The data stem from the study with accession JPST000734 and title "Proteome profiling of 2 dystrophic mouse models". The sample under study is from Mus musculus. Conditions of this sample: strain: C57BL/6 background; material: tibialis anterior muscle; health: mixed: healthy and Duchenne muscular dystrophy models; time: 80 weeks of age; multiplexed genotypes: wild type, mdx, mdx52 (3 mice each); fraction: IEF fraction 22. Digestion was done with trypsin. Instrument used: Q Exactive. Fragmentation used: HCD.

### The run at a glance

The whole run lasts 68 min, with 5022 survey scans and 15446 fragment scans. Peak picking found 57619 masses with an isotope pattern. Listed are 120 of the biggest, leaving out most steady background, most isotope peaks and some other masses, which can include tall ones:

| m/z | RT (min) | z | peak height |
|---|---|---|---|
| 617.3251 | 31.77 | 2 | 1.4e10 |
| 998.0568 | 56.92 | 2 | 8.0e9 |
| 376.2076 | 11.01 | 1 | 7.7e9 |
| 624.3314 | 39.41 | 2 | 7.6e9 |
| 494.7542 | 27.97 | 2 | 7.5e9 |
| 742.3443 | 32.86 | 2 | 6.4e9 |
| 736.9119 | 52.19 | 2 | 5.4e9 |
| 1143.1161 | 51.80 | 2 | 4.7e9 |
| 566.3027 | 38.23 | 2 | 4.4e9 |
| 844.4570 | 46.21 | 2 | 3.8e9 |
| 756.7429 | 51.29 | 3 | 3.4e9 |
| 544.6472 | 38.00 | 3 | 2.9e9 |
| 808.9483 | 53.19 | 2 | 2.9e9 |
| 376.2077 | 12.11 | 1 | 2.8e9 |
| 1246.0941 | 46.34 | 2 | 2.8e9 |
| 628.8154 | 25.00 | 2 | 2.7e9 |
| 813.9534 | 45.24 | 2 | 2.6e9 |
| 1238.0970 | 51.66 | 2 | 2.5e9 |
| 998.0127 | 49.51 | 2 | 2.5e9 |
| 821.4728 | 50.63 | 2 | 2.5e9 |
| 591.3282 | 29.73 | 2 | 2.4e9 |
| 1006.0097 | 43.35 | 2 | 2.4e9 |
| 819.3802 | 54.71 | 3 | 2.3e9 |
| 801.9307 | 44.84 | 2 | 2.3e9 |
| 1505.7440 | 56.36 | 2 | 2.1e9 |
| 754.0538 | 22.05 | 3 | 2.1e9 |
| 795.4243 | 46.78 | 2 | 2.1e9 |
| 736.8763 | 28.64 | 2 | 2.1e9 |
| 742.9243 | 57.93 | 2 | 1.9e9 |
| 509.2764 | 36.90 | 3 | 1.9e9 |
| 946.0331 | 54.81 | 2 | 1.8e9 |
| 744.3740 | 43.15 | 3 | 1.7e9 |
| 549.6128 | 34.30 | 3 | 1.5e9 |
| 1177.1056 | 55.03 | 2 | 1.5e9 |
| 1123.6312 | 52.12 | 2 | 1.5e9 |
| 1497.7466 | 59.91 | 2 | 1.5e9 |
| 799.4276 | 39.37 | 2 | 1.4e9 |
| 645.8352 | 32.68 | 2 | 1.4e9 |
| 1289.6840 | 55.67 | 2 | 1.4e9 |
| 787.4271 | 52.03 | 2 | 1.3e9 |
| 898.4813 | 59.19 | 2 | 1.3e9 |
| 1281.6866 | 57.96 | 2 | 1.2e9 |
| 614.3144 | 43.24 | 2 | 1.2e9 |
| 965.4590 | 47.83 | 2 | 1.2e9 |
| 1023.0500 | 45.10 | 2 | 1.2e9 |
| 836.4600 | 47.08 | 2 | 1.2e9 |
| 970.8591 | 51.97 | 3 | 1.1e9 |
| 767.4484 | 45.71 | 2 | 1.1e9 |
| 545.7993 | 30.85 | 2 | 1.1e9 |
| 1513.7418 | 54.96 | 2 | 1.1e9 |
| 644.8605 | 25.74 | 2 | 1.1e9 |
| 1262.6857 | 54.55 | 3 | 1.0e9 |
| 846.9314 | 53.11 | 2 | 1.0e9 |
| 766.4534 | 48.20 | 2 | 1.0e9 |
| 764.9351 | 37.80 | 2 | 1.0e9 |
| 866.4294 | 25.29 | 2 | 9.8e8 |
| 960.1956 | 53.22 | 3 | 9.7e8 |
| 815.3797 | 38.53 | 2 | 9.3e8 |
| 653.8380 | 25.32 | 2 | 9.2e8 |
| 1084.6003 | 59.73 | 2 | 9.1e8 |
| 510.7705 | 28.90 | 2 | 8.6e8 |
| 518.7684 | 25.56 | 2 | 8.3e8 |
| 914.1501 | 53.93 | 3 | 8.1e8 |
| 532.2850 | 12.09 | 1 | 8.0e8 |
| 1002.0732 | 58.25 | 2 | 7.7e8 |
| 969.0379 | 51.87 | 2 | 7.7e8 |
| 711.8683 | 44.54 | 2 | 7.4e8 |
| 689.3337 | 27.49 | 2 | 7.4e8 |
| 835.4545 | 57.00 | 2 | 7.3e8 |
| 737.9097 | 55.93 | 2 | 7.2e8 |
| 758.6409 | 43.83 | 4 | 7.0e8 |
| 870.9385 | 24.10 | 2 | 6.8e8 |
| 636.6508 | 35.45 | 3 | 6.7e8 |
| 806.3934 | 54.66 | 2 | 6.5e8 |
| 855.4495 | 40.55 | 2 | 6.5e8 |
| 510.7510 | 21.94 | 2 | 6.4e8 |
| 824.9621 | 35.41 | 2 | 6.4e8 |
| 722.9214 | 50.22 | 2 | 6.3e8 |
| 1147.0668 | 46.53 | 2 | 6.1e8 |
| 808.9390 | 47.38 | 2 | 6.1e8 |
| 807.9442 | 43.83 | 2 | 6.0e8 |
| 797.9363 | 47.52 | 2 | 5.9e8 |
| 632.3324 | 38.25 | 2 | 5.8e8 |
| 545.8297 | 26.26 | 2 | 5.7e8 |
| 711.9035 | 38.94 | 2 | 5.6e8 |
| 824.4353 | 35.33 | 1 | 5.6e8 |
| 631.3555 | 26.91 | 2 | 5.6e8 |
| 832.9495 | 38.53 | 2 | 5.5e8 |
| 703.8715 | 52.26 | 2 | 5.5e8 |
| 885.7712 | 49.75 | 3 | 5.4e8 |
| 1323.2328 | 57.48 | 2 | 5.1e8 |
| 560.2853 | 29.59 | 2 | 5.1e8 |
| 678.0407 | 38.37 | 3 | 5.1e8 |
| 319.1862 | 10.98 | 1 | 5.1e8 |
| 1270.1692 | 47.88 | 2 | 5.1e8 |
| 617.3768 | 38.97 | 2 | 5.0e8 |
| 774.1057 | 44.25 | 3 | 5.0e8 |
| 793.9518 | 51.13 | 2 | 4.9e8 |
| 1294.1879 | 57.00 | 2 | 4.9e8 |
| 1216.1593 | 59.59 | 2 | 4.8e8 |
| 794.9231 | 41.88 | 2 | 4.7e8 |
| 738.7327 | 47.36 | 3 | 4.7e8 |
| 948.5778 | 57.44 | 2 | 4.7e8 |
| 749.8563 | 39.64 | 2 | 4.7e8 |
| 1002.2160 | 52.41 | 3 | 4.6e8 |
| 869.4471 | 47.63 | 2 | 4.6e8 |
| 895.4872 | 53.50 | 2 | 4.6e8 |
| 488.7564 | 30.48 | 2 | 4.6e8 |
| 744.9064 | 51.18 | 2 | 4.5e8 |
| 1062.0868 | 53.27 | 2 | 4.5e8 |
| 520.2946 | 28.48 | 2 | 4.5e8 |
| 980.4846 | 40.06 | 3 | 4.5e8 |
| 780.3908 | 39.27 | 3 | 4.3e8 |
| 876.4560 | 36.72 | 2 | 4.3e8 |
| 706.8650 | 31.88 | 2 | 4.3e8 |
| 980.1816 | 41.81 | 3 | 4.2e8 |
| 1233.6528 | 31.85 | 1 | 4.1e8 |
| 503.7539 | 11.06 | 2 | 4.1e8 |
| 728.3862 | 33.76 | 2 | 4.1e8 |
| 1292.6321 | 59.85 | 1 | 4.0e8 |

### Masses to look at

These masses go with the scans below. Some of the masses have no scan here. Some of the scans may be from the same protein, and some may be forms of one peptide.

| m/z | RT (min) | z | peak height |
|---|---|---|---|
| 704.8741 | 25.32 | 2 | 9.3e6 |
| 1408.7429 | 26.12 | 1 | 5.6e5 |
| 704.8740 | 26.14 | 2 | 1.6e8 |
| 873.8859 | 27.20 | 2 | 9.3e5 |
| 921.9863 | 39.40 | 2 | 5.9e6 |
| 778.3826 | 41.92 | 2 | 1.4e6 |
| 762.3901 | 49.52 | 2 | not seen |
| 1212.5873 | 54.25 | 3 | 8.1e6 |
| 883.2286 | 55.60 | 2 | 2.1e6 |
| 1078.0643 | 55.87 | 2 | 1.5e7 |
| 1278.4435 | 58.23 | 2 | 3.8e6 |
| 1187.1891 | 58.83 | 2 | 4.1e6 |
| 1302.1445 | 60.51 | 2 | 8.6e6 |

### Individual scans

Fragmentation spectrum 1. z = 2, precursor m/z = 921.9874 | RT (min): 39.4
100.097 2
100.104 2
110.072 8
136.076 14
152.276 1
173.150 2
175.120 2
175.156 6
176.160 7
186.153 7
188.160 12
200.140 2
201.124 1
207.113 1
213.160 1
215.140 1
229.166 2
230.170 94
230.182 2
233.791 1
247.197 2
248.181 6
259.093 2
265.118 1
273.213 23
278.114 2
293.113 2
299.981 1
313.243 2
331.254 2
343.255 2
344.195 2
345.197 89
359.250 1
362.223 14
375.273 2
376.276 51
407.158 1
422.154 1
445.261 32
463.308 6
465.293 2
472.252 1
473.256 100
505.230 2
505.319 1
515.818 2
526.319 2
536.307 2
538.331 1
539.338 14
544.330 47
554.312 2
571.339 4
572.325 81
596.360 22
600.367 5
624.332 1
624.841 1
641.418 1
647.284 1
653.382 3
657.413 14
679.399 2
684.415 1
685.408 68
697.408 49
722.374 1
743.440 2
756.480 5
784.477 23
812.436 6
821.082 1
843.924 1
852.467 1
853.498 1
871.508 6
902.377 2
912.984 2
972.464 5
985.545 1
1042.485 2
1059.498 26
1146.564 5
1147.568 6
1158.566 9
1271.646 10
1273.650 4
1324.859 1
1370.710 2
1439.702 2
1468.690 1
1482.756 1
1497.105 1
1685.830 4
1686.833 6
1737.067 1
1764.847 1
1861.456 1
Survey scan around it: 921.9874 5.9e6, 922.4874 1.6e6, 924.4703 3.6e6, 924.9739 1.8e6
First choice: (tmt)-DQVLVSC(cam)DTGYK(tmt)
Confidence in the match: 99%
Peak annotations: 376.276 is y1, 539.338 is y2, 596.360 is y3, 697.408 is y4, 812.436 is y5, 972.464 is y6, 1059.498 is y7, 1158.566 is y8, 1271.646 is y9, 1370.710 is y10, 345.197 is b1, 473.256 is b2, 572.325 is b3, 685.408 is b4, 784.477 is b5, 871.508 is b6, 1146.564 is b8, 359.250 is y1-NH3, 679.399 is y4-H2O, 554.312 is b3-H2O, 853.498 is b6-H2O, 445.261 is a2, 544.330 is a3, 657.413 is a4, 756.480 is a5, 912.984 is parent-H2O^2, 213.160 is int. VL, 136.076 is imm Y, 230.170 is whole tag, 1147.568 is b8 isotope

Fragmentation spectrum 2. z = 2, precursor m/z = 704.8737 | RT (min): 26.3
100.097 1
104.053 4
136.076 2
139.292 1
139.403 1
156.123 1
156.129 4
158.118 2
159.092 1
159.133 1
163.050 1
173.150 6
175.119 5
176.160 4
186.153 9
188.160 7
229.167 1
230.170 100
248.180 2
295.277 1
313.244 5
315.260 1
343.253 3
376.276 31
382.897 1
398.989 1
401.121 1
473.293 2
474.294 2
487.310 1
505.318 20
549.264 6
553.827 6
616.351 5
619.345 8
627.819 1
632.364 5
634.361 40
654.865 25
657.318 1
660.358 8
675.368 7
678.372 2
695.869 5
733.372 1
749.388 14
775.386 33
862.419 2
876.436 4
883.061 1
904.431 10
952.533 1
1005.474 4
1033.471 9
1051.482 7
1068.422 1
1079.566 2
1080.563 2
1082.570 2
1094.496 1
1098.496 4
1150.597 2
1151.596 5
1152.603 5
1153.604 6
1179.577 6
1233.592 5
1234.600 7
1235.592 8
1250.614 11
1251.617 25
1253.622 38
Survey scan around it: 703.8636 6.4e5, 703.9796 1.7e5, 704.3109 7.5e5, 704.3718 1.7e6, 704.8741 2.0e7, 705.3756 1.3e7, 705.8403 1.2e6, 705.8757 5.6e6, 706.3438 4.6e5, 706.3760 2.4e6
First choice: (tmt)-AMK(succ)DEEK(tmt)
Confidence in the match: 90%
Peak annotations: 376.276 is y1, 505.318 is y2, 634.361 is y3, 749.388 is y4, 660.358 is b3, 775.386 is b4, 904.431 is b5, 1033.471 is b6, 487.310 is y2-H2O, 616.351 is y3-H2O, 632.364 is a3, 876.436 is a5, 1005.474 is a6, 695.869 is parent-H2O^2, 104.053 is imm M, 230.170 is whole tag

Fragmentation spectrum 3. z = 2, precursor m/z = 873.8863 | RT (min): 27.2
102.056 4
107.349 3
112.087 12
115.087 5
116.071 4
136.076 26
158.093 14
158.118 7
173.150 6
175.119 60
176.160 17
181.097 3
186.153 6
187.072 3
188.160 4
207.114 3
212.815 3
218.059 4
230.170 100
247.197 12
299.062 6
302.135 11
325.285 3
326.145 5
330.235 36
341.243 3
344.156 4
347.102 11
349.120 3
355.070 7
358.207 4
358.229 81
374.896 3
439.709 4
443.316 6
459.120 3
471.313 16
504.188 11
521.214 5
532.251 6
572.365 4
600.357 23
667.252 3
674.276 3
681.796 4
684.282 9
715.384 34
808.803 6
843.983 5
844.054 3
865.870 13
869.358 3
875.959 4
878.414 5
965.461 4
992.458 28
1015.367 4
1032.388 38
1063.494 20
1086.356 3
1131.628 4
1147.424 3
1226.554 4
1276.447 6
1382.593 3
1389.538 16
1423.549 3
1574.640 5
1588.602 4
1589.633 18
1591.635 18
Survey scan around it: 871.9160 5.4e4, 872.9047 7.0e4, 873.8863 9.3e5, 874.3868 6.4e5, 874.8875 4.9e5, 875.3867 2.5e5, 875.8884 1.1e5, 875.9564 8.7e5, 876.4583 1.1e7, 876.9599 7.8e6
First choice: (tmt)-QLEDM(diox)NAYC(cam)GER
Confidence in the match: 90%
Peak annotations: 175.119 is y1, 521.214 is y4, 684.282 is y5, 869.358 is y7, 1032.388 is y8, 1147.424 is y9, 1276.447 is y10, 1389.538 is y11, 358.229 is b1, 471.313 is b2, 600.357 is b3, 715.384 is b4, 878.414 is b5, 992.458 is b6, 1063.494 is b7, 1226.554 is b8, 158.093 is y1-NH3, 344.156 is y3-NH3, 504.188 is y4-NH3, 667.252 is y5-NH3, 1015.367 is y8-NH3, 330.235 is a1, 443.316 is a2, 572.365 is a3, 187.072 is int. GE, 218.059 is int. C(cam)G, 347.102 is int. C(cam)GE, 349.120 is int. M(diox)NA, 102.056 is imm E, 112.087 is imm R-NH3, 136.076 is imm Y, 230.170 is whole tag

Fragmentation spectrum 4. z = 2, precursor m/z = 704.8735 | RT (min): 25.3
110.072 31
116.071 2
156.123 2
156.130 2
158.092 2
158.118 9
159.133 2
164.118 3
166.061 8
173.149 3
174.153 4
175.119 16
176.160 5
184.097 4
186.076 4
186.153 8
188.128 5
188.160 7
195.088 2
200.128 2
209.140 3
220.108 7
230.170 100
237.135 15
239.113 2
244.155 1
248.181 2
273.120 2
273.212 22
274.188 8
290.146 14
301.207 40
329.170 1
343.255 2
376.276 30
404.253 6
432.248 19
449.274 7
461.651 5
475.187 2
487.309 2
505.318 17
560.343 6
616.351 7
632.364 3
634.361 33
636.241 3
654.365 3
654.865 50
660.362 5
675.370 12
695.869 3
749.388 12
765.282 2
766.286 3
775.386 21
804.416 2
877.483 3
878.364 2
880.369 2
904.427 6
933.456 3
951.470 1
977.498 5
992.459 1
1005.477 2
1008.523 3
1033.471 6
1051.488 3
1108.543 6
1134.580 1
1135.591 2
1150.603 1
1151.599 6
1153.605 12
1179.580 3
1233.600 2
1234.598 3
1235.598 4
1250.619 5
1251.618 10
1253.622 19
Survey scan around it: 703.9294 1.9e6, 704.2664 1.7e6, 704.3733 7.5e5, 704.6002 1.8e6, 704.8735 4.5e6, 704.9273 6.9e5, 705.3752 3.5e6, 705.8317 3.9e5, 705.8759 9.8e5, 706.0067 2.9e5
The same precursor as scan 2. Shared peaks include that scan's b3, b4, b5, b6, y1, y2, y3 and y4.
First choice: (tmt)-AMK(succ)DEEK(tmt)
Confidence in the match: 90%
Peak annotations: 376.276 is y1, 505.318 is y2, 634.361 is y3, 749.388 is y4, 977.498 is y5, 1108.543 is y6, 301.207 is b1, 432.248 is b2, 660.362 is b3, 775.386 is b4, 904.427 is b5, 1033.471 is b6, 487.309 is y2-H2O, 616.351 is y3-H2O, 273.212 is a1, 404.253 is a2, 632.364 is a3, 1005.477 is a6, 695.869 is parent-H2O^2, 475.187 is int. MK(succ)D, 230.170 is whole tag

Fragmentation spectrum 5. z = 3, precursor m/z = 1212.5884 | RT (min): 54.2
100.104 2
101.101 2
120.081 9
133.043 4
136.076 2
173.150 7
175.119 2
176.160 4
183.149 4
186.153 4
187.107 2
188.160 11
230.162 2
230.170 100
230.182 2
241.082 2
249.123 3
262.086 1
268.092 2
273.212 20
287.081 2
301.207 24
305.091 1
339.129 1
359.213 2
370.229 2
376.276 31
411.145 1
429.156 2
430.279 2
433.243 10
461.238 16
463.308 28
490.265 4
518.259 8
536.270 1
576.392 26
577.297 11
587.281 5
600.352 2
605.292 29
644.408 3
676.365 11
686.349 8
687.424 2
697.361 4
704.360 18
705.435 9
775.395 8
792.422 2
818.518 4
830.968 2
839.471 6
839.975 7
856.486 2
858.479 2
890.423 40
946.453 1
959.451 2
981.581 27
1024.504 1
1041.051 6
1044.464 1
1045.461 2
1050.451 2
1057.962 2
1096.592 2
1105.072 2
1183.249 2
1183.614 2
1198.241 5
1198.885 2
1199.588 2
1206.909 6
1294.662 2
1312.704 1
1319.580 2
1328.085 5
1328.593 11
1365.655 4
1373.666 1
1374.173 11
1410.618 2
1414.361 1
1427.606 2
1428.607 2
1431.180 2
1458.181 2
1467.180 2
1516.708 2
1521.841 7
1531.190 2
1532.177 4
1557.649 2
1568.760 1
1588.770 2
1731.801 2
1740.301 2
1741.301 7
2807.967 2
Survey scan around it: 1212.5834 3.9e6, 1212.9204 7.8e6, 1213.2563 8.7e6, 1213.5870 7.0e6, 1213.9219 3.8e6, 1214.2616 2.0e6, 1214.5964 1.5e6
First choice: (tmt)-AC(cam)GSVADC(cam)TFEELC(cam)ERPLGASDYLELSK(tmt)
Confidence in the match: 99%
Peak annotations: 376.276 is y1, 463.308 is y2, 576.392 is y3, 705.435 is y4, 818.518 is y5, 981.581 is y6, 1521.841 is y12, 839.471 is y13^2, 1105.072 is y17^2, 1373.666 is y21^2, 1431.180 is y22^2, 301.207 is b1, 461.238 is b2, 518.259 is b3, 605.292 is b4, 704.360 is b5, 775.395 is b6, 890.423 is b7, 1050.451 is b8, 1427.606 is b11, 1057.962 is b16^2, 1328.085 is b22^2, 687.424 is y4-H2O, 1294.662 is y10-NH3, 1458.181 is y23-NH3^2, 587.281 is b4-H2O, 686.349 is b5-H2O, 1319.580 is b22-NH3^2, 273.212 is a1, 433.243 is a2, 490.265 is a3, 577.297 is a4, 676.365 is a5, 1206.909 is parent-NH3^3, 187.107 is int. SV, 249.123 is int. TF, 262.086 is int. C(cam)T, 287.081 is int. C(cam)GS-H2O, 305.091 is int. C(cam)GS, 120.081 is imm F, 133.043 is imm C(cam), 136.076 is imm Y, 230.170 is whole tag, 839.975 is y13^2 isotope, 1328.593 is b22^2 isotope, 1428.607 is b11 isotope

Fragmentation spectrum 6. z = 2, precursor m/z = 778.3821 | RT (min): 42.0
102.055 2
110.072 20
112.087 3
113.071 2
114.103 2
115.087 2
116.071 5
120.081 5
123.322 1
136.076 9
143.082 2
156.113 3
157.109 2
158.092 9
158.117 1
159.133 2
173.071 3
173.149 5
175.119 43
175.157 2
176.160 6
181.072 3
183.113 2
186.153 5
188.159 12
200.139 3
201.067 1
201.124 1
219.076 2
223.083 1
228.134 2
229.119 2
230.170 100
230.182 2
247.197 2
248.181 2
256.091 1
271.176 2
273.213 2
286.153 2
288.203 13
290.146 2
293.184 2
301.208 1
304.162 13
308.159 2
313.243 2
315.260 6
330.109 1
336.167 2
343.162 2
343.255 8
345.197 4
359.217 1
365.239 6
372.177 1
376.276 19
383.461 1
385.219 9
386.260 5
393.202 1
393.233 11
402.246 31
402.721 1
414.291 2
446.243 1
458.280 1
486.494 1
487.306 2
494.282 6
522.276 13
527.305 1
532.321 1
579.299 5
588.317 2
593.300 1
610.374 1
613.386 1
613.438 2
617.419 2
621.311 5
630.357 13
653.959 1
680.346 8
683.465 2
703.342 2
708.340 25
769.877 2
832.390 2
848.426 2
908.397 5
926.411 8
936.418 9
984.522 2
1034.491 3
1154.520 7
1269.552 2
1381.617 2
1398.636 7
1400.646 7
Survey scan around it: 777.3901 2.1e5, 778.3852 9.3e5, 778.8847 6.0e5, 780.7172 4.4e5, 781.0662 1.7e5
First choice: (tmt)-YEGEW(diox)LDNLR
Confidence in the match: 90%
Peak annotations: 175.119 is y1, 288.203 is y2, 402.246 is y3, 630.357 is y5, 848.426 is y6, 1034.491 is y8, 393.233 is b1, 522.276 is b2, 579.299 is b3, 708.340 is b4, 926.411 is b5, 1154.520 is b7, 157.109 is y1-H2O, 158.092 is y1-NH3, 271.176 is y2-NH3, 385.219 is y3-NH3, 908.397 is b5-H2O, 365.239 is a1, 494.282 is a2, 680.346 is a4, 769.877 is parent-NH3^2, 343.162 is int. LDN, 102.055 is imm E, 112.087 is imm R-NH3, 136.076 is imm Y, 230.170 is whole tag

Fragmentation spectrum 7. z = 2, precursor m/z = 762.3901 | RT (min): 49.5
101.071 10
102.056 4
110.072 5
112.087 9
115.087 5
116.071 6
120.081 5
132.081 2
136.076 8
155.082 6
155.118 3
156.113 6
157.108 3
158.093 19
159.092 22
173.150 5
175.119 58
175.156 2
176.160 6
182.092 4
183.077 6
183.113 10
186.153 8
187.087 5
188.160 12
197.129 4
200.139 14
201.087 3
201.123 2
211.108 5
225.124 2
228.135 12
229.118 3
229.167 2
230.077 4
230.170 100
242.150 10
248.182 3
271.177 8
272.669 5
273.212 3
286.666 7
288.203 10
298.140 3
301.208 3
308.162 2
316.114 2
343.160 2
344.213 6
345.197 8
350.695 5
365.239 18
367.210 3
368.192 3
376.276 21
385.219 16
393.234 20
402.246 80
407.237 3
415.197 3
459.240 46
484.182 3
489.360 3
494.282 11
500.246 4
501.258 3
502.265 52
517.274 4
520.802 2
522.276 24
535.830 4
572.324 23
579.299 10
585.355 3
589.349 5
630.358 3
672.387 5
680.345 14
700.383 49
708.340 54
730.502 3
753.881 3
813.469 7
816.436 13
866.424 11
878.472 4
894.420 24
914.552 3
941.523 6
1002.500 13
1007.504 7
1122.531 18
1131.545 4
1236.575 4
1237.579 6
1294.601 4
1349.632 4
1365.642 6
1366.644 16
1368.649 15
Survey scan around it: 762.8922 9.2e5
Compared with scan 6, this peptide measures about 31.98 Da lighter. Shared peaks include scan 6's b1, b2, b3, b4, y1, y2, y3 and y5. Moved by the same mass: that scan's b5 to 894.420, b7 to 1122.531, y6 to 816.436, y8 to 1002.500.
First choice: (tmt)-YEGEWLDNLR
Confidence in the match: 99%
Peak annotations: 175.119 is y1, 288.203 is y2, 402.246 is y3, 517.274 is y4, 630.358 is y5, 816.436 is y6, 1002.500 is y8, 1131.545 is y9, 393.234 is b1, 522.276 is b2, 579.299 is b3, 708.340 is b4, 894.420 is b5, 1007.504 is b6, 1122.531 is b7, 1236.575 is b8, 157.108 is y1-H2O, 158.093 is y1-NH3, 271.177 is y2-NH3, 385.219 is y3-NH3, 500.246 is y4-NH3, 365.239 is a1, 494.282 is a2, 680.345 is a4, 866.424 is a5, 753.881 is parent-NH3^2, 200.139 is int. NL-CO, 201.123 is int. LD-CO, 228.135 is int. NL, 229.118 is int. LD, 230.077 is int. DN, 316.114 is int. EGE, 343.160 is int. LDN, 415.197 is int. WLD, 102.056 is imm E, 112.087 is imm R-NH3, 136.076 is imm Y, 159.092 is imm W, 230.170 is whole tag

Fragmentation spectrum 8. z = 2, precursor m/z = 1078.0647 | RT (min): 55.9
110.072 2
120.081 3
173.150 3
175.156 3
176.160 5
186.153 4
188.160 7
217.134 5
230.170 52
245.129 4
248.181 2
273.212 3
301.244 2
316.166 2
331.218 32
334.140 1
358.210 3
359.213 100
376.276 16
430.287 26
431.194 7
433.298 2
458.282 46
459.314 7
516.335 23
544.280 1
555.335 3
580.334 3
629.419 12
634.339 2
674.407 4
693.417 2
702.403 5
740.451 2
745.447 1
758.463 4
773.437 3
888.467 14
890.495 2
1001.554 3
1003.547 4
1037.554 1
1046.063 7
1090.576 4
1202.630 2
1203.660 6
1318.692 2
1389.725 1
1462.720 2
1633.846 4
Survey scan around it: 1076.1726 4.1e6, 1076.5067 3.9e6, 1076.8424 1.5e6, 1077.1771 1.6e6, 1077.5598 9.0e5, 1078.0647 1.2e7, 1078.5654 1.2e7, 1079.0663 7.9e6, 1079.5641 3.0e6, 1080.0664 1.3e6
First choice: (tmt)-EVPFADLSNMEIGM(ox)K(tmt)
Confidence in the match: 99%
Peak annotations: 376.276 is y1, 580.334 is y3, 693.417 is y4, 634.339 is y9^2, 359.213 is b1, 458.282 is b2, 555.335 is b3, 702.403 is b4, 773.437 is b5, 888.467 is b6, 1001.554 is b7, 1202.630 is b9, 1462.720 is b11, 459.314 is y2-CH4SO, 516.335 is y3-CH4SO, 629.419 is y4-CH4SO, 758.463 is y5-CH4SO, 1003.547 is y7-CH4SO, 1090.576 is y8-CH4SO, 1203.660 is y9-CH4SO, 1318.692 is y10-CH4SO, 1389.725 is y11-CH4SO, 1633.846 is y13-CH4SO, 331.218 is a1, 430.287 is a2, 674.407 is a4, 745.447 is a5, 1046.063 is parent-CH4SO^2, 217.134 is int. PF-CO, 245.129 is int. PF, 316.166 is int. PFA, 334.140 is int. FAD, 431.194 is int. PFAD, 544.280 is int. PFADL, 120.081 is imm F, 230.170 is whole tag

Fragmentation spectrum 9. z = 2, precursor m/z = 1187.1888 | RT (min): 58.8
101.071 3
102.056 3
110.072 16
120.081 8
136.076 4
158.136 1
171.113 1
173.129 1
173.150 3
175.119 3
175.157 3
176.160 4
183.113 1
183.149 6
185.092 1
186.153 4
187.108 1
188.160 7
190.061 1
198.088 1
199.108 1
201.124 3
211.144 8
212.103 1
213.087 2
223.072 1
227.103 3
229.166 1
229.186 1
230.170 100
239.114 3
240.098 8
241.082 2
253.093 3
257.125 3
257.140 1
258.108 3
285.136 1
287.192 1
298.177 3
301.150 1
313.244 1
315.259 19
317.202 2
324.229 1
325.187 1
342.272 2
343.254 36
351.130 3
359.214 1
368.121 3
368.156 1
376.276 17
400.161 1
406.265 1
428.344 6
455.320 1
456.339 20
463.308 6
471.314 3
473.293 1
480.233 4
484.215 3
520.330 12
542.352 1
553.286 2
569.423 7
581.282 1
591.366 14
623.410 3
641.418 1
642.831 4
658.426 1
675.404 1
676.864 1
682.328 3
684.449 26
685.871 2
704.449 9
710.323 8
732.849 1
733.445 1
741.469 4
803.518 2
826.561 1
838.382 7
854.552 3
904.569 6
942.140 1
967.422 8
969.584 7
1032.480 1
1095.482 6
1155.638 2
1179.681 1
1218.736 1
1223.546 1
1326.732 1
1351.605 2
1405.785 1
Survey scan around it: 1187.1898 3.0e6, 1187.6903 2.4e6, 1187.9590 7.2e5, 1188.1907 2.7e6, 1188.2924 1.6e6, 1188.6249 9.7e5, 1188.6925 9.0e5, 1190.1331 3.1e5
First choice: (tmt)-IILDGLDADNTVTVIAGSK(tmt)
Confidence in the match: 99%
Peak annotations: 376.276 is y1, 463.308 is y2, 520.330 is y3, 591.366 is y4, 704.449 is y5, 803.518 is y6, 904.569 is y7, 1218.736 is y10, 343.254 is b1, 456.339 is b2, 569.423 is b3, 684.449 is b4, 741.469 is b5, 854.552 is b6, 969.584 is b7, 1155.638 is b9, 315.259 is a1, 428.344 is a2, 826.561 is a6, 230.170 is whole tag

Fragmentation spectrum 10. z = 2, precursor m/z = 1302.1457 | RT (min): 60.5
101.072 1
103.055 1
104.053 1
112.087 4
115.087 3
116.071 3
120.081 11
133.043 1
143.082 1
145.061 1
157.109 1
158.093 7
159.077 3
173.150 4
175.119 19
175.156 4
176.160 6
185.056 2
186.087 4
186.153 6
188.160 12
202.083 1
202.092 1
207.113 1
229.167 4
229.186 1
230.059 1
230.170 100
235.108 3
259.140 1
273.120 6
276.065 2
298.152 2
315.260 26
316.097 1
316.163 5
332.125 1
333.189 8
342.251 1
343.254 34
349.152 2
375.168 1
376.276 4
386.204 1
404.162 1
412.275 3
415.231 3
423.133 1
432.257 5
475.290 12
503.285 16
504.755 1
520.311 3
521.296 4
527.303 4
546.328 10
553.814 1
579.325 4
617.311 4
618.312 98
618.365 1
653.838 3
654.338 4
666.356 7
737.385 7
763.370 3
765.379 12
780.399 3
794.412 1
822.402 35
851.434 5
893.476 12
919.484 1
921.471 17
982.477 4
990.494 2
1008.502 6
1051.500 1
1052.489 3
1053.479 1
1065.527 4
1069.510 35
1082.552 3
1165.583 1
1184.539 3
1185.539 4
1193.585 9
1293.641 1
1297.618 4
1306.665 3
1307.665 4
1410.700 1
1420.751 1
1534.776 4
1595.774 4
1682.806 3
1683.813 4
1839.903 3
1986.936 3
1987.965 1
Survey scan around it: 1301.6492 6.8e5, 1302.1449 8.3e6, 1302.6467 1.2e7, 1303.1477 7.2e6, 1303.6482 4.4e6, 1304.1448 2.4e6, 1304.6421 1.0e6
First choice: (tmt)-LC(cam)DFGVSGQLIDSMANSFVGTR
Confidence in the match: 99%
Peak annotations: 175.119 is y1, 333.189 is y3, 432.257 is y4, 579.325 is y5, 666.356 is y6, 780.399 is y7, 851.434 is y8, 982.477 is y9, 1069.510 is y10, 1184.539 is y11, 1297.618 is y12, 1410.700 is y13, 1595.774 is y15, 1682.806 is y16, 343.254 is b1, 503.285 is b2, 618.312 is b3, 765.379 is b4, 822.402 is b5, 921.471 is b6, 1008.502 is b7, 1065.527 is b8, 1193.585 is b9, 1306.665 is b10, 1534.776 is b12, 157.109 is y1-H2O, 158.093 is y1-NH3, 259.140 is y2-NH3, 316.163 is y3-NH3, 415.231 is y4-NH3, 763.370 is y7-NH3, 1051.500 is y10-H2O, 1052.489 is y10-NH3, 990.494 is b7-H2O, 315.260 is a1, 475.290 is a2, 737.385 is a4, 794.412 is a5, 893.476 is a6, 1165.583 is a9, 1293.641 is parent-NH3^2, 145.061 is int. SG, 159.077 is int. GT, 186.087 is int. GQ, 202.083 is int. NS, 207.113 is int. SF-CO, 235.108 is int. SF, 273.120 is int. SGQ, 276.065 is int. C(cam)D, 349.152 is int. NSF, 386.204 is int. SGQL, 404.162 is int. SMAN, 423.133 is int. C(cam)DF, 101.072 is imm Q, 104.053 is imm M, 112.087 is imm R-NH3, 120.081 is imm F, 133.043 is imm C(cam), 230.170 is whole tag, 1185.539 is y11 isotope, 1307.665 is b10 isotope, 1683.813 is y16 isotope

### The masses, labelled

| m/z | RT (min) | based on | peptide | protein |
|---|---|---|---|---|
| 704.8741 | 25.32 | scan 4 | (tmt)-AMK(succ)DEEK(tmt) | Tpm2 (or a close relative) |
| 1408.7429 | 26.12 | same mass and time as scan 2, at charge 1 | (tmt)-AMK(succ)DEEK(tmt) | Tpm2 (or a close relative) |
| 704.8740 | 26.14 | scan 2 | (tmt)-AMK(succ)DEEK(tmt) | Tpm2 (or a close relative) |
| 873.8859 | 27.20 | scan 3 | (tmt)-QLEDM(diox)NAYC(cam)GER | Mybpc1 |
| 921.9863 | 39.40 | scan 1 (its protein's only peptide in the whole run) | (tmt)-DQVLVSC(cam)DTGYK(tmt) | Masp1 (rests on one peptide) |
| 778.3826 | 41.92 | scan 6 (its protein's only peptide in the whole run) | (tmt)-YEGEW(diox)LDNLR | Jph2 (rests on one peptide) |
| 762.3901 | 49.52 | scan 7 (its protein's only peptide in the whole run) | (tmt)-YEGEWLDNLR | Jph2 (rests on one peptide) |
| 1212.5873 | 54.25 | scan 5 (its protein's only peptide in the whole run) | (tmt)-AC(cam)GSVADC(cam)TFEELC(cam)ERPLGASDYLELSK(tmt) | Afg1l (rests on one peptide) |
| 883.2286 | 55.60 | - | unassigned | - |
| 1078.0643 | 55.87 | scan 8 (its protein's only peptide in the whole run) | (tmt)-EVPFADLSNMEIGM(ox)K(tmt) | Ilk (rests on one peptide) |
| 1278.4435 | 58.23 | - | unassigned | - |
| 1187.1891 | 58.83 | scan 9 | (tmt)-IILDGLDADNTVTVIAGSK(tmt) | Mybpc1 |
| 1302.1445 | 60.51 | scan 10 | (tmt)-LC(cam)DFGVSGQLIDSMANSFVGTR | Map2k1 (or a close relative) |

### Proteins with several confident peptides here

- Scans 3 and 9: 2 peptides of Myosin-binding protein C, slow-type (Mybpc1, Q6P6L5). These scans cover residues 348-359 and 525-543 of its 1124 residues.